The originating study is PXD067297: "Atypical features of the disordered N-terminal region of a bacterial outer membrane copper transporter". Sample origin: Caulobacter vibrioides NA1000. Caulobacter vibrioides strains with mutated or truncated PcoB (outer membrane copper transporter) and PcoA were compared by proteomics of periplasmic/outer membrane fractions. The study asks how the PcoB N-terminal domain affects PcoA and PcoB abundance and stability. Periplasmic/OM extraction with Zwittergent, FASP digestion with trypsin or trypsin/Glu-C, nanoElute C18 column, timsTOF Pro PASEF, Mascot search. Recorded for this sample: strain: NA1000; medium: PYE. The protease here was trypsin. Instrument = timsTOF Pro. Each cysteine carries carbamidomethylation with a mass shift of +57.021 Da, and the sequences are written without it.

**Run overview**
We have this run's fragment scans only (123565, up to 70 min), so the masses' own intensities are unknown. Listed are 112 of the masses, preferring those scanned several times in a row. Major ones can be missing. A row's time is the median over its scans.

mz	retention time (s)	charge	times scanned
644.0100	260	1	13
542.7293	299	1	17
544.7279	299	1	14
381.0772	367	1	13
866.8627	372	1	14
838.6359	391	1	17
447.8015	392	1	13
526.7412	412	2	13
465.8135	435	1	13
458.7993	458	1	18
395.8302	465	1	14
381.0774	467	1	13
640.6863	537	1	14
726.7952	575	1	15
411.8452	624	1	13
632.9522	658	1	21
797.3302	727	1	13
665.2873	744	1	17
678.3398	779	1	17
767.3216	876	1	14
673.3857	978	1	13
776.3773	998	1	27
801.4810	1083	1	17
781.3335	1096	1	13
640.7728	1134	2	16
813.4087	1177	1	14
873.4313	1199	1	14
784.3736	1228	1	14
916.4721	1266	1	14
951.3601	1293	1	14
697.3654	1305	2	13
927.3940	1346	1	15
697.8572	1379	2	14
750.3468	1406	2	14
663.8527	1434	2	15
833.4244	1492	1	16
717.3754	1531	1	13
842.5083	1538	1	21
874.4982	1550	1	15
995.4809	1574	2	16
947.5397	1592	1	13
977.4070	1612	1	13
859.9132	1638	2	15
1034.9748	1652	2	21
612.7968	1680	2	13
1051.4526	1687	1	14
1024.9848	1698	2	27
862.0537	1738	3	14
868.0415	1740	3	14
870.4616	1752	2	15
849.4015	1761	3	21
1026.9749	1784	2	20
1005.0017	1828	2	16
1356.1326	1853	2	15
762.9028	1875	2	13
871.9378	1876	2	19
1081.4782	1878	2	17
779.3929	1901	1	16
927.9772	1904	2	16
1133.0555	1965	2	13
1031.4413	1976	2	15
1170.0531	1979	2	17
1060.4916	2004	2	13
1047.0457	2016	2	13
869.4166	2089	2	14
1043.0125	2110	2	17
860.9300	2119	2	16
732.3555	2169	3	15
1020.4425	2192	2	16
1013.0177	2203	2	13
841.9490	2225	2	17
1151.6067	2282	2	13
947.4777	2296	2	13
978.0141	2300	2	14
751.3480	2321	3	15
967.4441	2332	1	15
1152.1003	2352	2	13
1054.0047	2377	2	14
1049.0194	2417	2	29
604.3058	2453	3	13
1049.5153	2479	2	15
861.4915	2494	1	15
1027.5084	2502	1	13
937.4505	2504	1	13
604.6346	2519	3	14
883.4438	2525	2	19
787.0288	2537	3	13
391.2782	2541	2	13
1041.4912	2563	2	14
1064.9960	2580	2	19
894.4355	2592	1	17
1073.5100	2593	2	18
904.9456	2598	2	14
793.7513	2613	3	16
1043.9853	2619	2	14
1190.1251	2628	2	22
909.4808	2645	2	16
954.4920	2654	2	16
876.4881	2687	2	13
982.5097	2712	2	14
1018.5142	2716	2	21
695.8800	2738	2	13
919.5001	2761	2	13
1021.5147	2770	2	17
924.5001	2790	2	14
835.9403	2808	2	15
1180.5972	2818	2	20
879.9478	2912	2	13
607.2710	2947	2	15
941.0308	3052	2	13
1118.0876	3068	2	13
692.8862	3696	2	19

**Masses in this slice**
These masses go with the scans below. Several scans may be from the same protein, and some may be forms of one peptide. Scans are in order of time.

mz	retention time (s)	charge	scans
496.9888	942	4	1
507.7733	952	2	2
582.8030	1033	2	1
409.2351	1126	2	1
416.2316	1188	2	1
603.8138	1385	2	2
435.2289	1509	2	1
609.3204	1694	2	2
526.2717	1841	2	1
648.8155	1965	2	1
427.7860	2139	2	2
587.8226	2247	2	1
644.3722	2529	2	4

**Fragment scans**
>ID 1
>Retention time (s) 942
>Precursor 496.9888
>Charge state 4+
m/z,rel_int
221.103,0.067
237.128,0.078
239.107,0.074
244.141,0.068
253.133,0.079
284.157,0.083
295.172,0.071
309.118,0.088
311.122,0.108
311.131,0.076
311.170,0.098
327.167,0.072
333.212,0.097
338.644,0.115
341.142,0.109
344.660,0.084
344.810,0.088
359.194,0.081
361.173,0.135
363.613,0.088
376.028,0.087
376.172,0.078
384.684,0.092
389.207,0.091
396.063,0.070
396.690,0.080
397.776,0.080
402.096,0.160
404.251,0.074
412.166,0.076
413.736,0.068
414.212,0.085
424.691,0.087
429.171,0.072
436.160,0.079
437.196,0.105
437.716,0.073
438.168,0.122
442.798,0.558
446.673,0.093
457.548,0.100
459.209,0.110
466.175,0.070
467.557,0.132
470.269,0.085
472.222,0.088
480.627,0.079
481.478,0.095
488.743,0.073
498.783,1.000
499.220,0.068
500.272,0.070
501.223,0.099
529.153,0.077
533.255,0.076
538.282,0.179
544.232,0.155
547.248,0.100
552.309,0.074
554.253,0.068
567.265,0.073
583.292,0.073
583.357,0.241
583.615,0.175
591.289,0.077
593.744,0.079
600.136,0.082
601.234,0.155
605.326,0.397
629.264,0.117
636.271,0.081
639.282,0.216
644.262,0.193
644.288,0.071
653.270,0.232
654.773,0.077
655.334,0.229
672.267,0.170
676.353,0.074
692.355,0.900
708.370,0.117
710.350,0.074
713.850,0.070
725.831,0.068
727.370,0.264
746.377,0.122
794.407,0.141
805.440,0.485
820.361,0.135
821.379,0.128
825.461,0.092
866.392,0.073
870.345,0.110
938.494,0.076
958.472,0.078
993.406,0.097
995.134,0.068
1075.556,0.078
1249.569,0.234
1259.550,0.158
Candidates, best first:
* THHAGGDAYHGGSGPLHVSK [good]
Annotated peaks: y3 +VSK (333.21) | y4 +H (470.27) | y5 +L (583.36) | y10 (938.49) | y11 +H (1075.56) | y11++ (538.28) | y11+++ (359.19) | y13++ +AY (655.33) | b3 +THH (376.17) | b7++ (338.64) | b14++ (653.27) | b2-H2O (221.10) | b14-H2O++ (644.26)

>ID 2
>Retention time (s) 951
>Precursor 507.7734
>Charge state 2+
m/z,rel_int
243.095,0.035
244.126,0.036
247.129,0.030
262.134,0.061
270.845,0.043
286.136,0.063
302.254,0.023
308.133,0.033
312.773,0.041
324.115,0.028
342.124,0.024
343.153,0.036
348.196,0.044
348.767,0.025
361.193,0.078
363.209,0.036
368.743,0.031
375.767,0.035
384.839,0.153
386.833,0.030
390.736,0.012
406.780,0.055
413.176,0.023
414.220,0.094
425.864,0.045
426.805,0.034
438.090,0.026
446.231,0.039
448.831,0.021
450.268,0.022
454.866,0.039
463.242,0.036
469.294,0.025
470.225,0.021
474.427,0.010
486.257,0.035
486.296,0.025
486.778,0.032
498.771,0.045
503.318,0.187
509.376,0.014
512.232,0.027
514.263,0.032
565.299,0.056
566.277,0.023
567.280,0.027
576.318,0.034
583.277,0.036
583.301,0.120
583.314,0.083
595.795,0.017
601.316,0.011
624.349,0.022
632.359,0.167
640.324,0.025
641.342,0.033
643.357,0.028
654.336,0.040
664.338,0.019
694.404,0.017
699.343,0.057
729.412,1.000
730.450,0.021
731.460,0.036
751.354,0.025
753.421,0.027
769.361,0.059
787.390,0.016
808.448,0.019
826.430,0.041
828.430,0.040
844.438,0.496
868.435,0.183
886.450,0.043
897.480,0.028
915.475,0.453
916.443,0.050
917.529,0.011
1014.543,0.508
Candidates, best first:
* VADPEKLDK [firm]
Annotated peaks: y4 (503.32) | y5 +E (632.36) | y6 +P (729.41) | y7 +D (844.44) | y8 +A (915.48) | b3 +VAD (286.14) | b5 +PE (512.23) | b6 +K (640.32) | b7 +L (753.42) | b8 +D (868.44) | y2-H2O (244.13) | y4-NH3 (486.30) | y7-H2O (826.43) | y8-H2O (897.48) | precursor-H2O++ (498.77) | precursor (1014.54) | internal DPEK (470.23) | internal EKLD (486.26)

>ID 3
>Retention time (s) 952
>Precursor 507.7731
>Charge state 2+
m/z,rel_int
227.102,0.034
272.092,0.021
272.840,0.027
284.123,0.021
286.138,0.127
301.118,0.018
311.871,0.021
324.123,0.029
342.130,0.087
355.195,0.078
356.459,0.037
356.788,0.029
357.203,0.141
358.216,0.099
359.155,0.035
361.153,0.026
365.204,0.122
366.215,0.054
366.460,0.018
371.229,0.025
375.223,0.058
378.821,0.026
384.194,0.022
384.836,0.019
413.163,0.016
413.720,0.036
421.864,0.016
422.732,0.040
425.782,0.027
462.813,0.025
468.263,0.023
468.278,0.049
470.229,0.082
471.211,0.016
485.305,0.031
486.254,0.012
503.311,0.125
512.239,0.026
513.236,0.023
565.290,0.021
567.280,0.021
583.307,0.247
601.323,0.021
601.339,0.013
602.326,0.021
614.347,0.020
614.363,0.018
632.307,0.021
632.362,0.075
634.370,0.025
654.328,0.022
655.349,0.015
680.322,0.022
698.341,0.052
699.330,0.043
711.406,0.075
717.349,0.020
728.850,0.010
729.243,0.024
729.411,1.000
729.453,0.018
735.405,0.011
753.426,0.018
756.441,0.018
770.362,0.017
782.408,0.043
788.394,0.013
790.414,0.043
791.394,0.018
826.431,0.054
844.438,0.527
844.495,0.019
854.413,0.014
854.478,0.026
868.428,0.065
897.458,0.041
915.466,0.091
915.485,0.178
Same precursor as scan 2 and at about the same time. Recurring here: scan 2's b5, b7, b8, y4, y5, y6, y7 and y8.
Candidates, best first:
* VADPEKLDK [firm]
Annotated peaks: y3 +LDK (375.22) | y4 +K (503.31) | y5 +E (632.36) | y6 +P (729.41) | y6++ (365.20) | y7 +D (844.44) | y7++ (422.73) | y8 +A (915.49) | b3 +VAD (286.14) | b5 +PE (512.24) | b7 +KL (753.43) | b8 +D (868.43) | y4-H2O (485.31) | y5-H2O (614.35) | y6-H2O (711.41) | y7-H2O (826.43) | y7-H2O++ (413.72) | y8-H2O (897.46) | b7-H2O (735.41) | internal PE (227.10) | internal ADP (284.12) | internal DPE (342.13) | internal PEK (355.20) | internal EKL (371.23) | internal ADPE (413.16) | internal PEKL (468.28) | internal EKLD (486.25) | internal PEKLD (583.31)

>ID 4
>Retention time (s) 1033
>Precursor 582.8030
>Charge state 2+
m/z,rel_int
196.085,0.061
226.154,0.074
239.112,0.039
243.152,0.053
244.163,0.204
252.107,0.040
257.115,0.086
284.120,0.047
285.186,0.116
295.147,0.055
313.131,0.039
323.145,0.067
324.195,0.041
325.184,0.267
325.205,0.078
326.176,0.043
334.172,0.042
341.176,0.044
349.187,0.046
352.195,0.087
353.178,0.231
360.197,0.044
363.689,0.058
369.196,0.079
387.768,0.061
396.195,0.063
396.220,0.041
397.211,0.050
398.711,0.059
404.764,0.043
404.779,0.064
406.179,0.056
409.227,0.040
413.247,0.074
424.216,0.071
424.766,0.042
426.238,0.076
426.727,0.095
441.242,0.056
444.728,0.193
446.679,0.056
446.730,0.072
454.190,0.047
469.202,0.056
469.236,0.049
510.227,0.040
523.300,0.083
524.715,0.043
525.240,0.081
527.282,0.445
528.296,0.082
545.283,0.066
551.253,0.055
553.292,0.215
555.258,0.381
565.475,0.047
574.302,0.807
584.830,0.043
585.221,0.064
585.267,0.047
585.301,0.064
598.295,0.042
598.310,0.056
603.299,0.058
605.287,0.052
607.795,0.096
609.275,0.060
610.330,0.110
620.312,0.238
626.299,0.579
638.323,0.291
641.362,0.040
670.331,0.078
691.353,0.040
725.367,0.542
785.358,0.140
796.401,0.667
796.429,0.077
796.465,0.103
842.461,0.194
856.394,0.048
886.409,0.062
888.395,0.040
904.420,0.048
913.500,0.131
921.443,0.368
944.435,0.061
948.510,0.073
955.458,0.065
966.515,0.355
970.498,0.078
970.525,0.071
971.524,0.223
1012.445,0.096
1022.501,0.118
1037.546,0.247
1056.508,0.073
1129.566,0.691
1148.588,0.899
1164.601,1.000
Candidates, best first:
* GHGATTLPADPK [firm]
Annotated peaks: y2 +PK (244.16) | y5 +PAD (527.28) | y8 +TTL (842.46) | y9 +A (913.50) | y10 +G (970.53) | b3 +GHG (252.11) | b4 +A (323.15) | b6 +TT (525.24) | b7 +L (638.32) | b10 +PAD (921.44) | y2-H2O (226.15) | y3-H2O (341.18) | y11-H2O++ (545.28) | b5-H2O (406.18) | b7-H2O (620.31) | a7 (610.33) | precursor (1164.60) | internal LPAD (397.21)

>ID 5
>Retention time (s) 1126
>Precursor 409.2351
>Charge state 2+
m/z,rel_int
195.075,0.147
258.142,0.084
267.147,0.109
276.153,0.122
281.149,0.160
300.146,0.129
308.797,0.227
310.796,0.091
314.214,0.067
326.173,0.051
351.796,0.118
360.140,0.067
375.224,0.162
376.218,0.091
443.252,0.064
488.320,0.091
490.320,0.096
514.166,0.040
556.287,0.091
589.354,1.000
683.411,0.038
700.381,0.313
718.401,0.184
Candidates, best first:
* VETIVEK [good]
Annotated peaks: y2 +EK (276.15) | y3 +V (375.22) | y5 +TI (589.35) | y6 +E (718.40) | b4 (443.25) | y2-H2O (258.14) | y6-H2O (700.38)

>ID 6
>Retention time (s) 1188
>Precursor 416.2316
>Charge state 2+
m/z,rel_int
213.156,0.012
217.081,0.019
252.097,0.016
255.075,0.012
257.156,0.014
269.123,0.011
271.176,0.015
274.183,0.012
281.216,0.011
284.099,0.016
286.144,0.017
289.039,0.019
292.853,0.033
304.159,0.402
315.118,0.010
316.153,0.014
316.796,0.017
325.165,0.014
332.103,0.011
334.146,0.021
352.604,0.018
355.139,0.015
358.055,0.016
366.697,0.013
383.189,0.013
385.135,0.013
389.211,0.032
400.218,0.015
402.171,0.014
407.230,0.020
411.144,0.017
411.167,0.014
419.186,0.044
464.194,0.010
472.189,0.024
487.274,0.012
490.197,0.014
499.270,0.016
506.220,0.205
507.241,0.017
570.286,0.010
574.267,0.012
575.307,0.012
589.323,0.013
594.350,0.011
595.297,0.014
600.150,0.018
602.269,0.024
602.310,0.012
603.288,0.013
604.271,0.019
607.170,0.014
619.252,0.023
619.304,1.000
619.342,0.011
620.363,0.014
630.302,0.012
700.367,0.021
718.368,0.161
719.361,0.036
Candidates, best first:
* IVISDER [firm]
Annotated peaks: y2 +ER (304.16) | y3 +D (419.19) | y4 +S (506.22) | y5 +I (619.30) | y6 +V (718.37) | b2 +IV (213.16) | y2-H2O (286.14) | y5-NH3 (602.27) | y6-H2O (700.37) | precursor-H2O++ (407.23)

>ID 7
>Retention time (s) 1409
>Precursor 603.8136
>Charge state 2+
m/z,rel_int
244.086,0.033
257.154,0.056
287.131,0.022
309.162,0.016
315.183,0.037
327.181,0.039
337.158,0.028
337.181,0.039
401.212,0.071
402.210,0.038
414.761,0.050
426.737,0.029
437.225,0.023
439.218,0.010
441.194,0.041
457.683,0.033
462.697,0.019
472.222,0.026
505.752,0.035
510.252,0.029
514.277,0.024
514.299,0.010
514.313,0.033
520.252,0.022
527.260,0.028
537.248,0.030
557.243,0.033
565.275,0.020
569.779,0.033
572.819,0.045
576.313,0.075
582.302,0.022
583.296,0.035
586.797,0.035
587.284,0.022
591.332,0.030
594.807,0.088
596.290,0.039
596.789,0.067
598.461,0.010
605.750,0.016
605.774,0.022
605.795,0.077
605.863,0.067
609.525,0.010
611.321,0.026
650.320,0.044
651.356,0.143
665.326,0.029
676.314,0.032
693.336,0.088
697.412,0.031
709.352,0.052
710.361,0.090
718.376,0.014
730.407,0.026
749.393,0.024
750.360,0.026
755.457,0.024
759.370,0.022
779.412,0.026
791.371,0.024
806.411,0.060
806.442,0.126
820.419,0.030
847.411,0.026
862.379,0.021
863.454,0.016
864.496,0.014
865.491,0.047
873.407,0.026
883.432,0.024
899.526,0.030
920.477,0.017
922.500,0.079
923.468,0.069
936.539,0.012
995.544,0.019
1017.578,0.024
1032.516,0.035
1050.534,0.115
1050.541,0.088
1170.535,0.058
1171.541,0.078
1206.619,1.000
Candidates, best first:
* GVGADGVHLPER [tentative]
Annotated peaks: y3 +PER (401.21) | y4 +L (514.30) | y5 +H (651.36) | y10 (1050.53) | b8 (693.34) | b9 +L (806.41) | b11 +PE (1032.52) | y2-NH3 (287.13) | precursor-H2O++ (594.81) | precursor (1206.62)

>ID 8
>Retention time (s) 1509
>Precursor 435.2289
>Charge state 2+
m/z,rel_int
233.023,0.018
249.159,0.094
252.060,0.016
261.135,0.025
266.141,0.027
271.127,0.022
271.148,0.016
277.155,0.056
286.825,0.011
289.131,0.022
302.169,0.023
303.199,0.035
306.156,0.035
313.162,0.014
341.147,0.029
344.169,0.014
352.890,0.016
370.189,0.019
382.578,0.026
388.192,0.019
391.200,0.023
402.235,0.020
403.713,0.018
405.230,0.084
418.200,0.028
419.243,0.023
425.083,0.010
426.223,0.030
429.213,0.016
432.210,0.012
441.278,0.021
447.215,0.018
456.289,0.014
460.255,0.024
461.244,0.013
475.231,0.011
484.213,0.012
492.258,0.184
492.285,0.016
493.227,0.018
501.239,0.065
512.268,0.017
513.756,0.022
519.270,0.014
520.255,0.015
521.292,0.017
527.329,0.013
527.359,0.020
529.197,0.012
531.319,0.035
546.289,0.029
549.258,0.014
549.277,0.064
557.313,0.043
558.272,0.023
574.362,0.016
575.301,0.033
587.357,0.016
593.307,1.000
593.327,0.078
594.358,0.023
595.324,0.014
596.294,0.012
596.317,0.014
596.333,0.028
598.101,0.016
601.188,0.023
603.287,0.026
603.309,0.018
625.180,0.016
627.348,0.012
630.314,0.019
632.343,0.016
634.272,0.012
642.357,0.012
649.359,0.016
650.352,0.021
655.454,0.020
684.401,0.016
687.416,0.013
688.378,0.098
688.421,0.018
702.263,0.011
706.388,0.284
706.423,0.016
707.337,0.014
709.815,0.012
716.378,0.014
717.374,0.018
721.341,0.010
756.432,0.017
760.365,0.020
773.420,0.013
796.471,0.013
Candidates, best first:
* YLTSVMR [firm]
Annotated peaks: y2 +MR (306.16) | y3 +V (405.23) | y4 +S (492.26) | y5 +T (593.31) | y6 +L (706.39) | b2 +YL (277.16) | y2-NH3 (289.13) | y4-NH3 (475.23) | y5-H2O (575.30) | y6-H2O (688.38) | b4-H2O (447.22) | b5-H2O (546.29) | a2 (249.16) | precursor-H2O++ (426.22) | internal LTS (302.17)

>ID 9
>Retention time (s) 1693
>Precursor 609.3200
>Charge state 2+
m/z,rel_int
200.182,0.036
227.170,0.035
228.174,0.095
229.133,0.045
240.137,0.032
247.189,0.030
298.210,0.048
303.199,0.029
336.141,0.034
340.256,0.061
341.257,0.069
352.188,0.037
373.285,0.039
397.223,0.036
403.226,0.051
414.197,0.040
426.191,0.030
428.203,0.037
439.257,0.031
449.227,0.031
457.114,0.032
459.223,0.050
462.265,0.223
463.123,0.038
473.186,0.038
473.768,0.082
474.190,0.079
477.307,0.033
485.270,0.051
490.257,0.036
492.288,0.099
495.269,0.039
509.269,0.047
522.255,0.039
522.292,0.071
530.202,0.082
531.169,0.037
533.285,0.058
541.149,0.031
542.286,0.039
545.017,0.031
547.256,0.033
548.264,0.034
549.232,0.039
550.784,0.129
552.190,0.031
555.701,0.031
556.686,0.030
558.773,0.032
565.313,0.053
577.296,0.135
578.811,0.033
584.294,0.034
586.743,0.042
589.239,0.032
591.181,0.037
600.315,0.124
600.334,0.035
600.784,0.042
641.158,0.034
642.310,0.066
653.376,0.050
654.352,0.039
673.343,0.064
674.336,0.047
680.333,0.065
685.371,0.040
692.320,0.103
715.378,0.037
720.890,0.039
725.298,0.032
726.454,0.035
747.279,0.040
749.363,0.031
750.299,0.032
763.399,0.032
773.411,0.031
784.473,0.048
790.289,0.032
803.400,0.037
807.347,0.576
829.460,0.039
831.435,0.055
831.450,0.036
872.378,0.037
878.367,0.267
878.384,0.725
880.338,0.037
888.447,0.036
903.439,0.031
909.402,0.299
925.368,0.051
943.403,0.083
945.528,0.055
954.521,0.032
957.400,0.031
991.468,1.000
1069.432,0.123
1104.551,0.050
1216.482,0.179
Candidates, best first:
* ILIADDDSSIR [firm]
Annotated peaks: y4 (462.27) | y5 +D (577.30) | y6 +D (692.32) | y7 +D (807.35) | y8 +A (878.38) | y9 +I (991.47) | y10 +L (1104.55) | b3 +ILI (340.26) | precursor-H2O++ (600.32) | internal LIA (298.21)

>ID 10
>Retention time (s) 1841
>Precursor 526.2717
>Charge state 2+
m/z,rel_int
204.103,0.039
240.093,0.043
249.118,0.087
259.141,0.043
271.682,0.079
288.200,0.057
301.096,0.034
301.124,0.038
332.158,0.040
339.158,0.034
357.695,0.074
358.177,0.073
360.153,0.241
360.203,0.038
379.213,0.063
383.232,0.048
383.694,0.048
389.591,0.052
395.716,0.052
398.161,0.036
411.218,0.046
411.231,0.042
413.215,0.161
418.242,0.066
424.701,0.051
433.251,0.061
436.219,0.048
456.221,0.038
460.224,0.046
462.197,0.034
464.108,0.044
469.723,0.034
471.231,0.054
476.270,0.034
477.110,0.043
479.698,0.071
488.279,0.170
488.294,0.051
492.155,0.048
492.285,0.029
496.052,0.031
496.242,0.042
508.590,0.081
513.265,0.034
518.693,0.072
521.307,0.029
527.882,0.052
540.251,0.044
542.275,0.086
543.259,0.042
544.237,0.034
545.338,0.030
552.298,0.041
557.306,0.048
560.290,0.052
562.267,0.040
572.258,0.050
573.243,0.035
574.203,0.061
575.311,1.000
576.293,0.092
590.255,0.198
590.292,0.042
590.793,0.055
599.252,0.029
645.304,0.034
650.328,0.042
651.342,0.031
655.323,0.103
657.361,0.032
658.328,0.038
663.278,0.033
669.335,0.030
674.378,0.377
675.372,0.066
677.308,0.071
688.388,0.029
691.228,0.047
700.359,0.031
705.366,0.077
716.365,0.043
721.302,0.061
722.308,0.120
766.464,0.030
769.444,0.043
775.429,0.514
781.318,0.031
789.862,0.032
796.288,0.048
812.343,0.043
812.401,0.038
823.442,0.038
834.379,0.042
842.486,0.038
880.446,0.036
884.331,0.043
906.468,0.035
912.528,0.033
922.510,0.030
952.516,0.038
Candidates, best first:
* EFTVSALRE [firm]
Annotated peaks: y4 (488.28) | y5 +S (575.31) | y6 +V (674.38) | y7 +T (775.43) | y5-H2O (557.31) | y7-H2O++ (379.21) | b3-H2O (360.15)

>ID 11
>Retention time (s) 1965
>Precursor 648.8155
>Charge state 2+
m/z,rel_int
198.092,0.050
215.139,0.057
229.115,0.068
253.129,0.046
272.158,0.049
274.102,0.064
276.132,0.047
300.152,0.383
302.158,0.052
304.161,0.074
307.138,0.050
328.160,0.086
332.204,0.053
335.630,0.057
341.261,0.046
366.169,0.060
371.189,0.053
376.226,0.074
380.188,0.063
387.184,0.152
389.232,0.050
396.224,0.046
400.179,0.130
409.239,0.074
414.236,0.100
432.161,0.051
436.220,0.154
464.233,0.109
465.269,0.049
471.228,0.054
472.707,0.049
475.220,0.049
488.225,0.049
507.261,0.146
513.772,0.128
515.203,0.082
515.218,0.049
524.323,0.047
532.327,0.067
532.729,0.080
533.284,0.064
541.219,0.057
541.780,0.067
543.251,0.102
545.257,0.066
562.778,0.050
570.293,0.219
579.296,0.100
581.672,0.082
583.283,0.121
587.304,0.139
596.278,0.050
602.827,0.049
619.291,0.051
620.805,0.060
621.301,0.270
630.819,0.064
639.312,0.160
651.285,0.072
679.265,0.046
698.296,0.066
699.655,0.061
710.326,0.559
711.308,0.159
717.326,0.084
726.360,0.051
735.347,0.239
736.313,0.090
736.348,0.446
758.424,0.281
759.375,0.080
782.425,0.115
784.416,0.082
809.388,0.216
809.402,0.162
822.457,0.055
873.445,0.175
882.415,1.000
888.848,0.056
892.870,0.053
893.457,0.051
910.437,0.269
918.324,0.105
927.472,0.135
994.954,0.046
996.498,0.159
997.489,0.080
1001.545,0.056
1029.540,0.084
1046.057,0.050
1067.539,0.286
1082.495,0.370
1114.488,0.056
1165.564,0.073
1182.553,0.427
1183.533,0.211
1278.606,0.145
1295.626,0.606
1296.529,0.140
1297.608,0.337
Candidates, best first:
* LTGDTVGAFMER [firm]
Annotated peaks: y2 +ER (304.16) | y6 (710.33) | y7 +V (809.40) | y8 +T (910.44) | y10 +GD (1082.50) | y11 +T (1183.53) | b2 +LT (215.14) | b3 +G (272.16) | b4 +D (387.18) | b6 +TV (587.30)

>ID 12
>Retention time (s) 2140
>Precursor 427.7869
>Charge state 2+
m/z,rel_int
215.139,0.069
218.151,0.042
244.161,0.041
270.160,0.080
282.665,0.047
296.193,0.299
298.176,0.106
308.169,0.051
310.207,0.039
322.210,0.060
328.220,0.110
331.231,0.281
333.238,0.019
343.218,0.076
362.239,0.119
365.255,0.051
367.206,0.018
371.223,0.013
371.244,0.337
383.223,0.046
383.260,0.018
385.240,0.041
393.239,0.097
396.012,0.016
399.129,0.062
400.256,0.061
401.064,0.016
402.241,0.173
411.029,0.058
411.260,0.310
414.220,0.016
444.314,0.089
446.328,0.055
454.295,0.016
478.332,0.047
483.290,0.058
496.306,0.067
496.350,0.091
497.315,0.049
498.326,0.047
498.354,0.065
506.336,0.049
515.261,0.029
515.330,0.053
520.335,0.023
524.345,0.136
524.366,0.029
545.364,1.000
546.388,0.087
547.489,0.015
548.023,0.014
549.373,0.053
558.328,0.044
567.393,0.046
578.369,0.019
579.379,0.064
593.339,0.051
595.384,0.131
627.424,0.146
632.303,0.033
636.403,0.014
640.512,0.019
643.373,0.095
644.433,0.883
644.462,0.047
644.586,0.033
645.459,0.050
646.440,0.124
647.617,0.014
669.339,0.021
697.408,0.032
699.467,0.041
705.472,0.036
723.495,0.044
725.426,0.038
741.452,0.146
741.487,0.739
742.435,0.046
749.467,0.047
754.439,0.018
Candidates, best first:
* LPVTLLAK [firm]
Annotated peaks: y2 +AK (218.15) | y3 +L (331.23) | y4 +L (444.31) | y5 +T (545.36) | y6 +V (644.43) | y7 +P (741.49) | y7++ (371.24) | b3 +LPV (310.21) | b4 +T (411.26) | b5 +L (524.35) | y7-H2O++ (362.24) | b5-H2O (506.34) | a5 (496.35) | internal TL (215.14) | internal PVT (298.18) | internal TLL (328.22) | internal PVTLLA (595.38)

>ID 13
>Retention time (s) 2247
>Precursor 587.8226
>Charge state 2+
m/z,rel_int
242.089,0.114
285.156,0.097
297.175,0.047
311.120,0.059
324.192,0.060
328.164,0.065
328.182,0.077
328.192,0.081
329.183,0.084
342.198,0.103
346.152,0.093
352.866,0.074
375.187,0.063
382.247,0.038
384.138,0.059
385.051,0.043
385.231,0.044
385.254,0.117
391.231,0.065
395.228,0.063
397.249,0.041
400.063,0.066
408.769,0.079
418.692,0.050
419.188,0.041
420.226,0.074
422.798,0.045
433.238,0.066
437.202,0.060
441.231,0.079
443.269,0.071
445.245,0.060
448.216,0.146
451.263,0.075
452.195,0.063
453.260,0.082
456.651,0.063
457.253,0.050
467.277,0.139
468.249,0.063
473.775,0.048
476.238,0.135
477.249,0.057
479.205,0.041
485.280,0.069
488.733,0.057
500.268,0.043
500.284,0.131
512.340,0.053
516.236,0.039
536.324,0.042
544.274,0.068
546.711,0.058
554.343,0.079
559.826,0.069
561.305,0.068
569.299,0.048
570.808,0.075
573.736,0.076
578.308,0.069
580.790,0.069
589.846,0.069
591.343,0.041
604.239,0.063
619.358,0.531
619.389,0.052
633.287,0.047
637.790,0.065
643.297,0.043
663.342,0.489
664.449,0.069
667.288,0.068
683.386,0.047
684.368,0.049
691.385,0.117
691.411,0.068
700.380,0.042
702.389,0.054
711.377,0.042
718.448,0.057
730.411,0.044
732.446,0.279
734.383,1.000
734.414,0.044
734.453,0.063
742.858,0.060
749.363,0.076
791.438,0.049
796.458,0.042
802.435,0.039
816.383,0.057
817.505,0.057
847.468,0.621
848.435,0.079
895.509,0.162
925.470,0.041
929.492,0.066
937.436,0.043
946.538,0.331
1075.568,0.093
Candidates, best first:
* VEVLAYDLPR [firm]
Annotated peaks: y3 +LPR (385.25) | y4 +D (500.28) | y5 +Y (663.34) | y6 +A (734.38) | y7 +L (847.47) | y8 +V (946.54) | y8++ (473.78) | y9 +E (1075.57) | b3 +VEV (328.18) | y8-NH3 (929.49)

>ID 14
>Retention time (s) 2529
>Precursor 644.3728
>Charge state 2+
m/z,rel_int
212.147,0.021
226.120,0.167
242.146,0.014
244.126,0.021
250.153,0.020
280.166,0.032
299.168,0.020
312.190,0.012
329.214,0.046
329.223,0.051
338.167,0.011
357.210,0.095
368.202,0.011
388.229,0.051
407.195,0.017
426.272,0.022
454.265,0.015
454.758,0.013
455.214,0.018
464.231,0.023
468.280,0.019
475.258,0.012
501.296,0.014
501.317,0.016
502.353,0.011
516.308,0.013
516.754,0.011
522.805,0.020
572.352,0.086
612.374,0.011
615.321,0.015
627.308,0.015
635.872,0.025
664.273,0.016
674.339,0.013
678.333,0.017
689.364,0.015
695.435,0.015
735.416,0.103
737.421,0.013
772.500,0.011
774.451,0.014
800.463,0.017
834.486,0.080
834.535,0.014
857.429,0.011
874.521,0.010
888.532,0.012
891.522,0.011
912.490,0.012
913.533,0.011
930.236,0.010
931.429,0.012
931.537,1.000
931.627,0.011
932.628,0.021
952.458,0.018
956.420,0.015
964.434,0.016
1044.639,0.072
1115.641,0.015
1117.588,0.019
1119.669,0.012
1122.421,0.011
Candidates, best first:
* ATALPVYALGGVR [firm]
Annotated peaks: y4 (388.23) | y5 +L (501.32) | y6 +A (572.35) | y7 +Y (735.42) | y8 +V (834.49) | y9 +P (931.54) | y10 +L (1044.64) | y10++ (522.81) | y11 +A (1115.64) | b3 +ATA (244.13) | b4 +L (357.21) | b5 +P (454.27) | b3-H2O (226.12) | a5 (426.27) | precursor-NH3++ (635.87)

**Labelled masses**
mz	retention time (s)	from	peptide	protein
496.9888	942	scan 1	THHAGGDAYHGGSGPLHVSK	Choline dehydrogenase (A0A0H3CBD0)
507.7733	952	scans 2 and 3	VADPEKLDK	Ribosomal RNA small subunit methyltransferase E (A0A0H3CF65)
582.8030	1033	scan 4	GHGATTLPADPK	Alpha/beta hydrolase superfamily protein (A0A0H3C6M5)
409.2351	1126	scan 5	VETIVEK	Ribosomal RNA small subunit methyltransferase E (A0A0H3CF65)
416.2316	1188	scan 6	IVISDER	murU
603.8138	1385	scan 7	GVGADGVHLPER (uncertain)	Thiamine monophosphate synthase TenI (A0A0H3CDD5), if the peptide is right
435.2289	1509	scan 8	YLTSVMR	Ribosomal RNA small subunit methyltransferase E (A0A0H3CF65)
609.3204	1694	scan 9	ILIADDDSSIR	ntrC
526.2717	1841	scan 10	EFTVSALRE	CDP-diacylglycerol--glycerol-3-phosphate 3-phosphatidyltransferase (A0A0H3CAH8)
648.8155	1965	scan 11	LTGDTVGAFMER	CC_0911
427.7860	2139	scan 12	LPVTLLAK	CDP-diacylglycerol--glycerol-3-phosphate 3-phosphatidyltransferase (A0A0H3CAH8)
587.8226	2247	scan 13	VEVLAYDLPR	Oxidoreductase (A0A0H3C6N8)
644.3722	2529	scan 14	ATALPVYALGGVR	Thiamine monophosphate synthase TenI (A0A0H3CDD5)

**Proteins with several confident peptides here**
- Scans 2, 3, 5 and 8: 3 peptides of Ribosomal RNA small subunit methyltransferase E (CCNA_03528, A0A0H3CF65). These scans cover residues 25-31, 89-95 and 141-149 of its 238 residues.
- Scans 10 and 12: 2 peptides of CDP-diacylglycerol--glycerol-3-phosphate 3-phosphatidyltransferase (CCNA_03002, A0A0H3CAH8). These scans cover residues 116-124 and 133-140 of its 205 residues.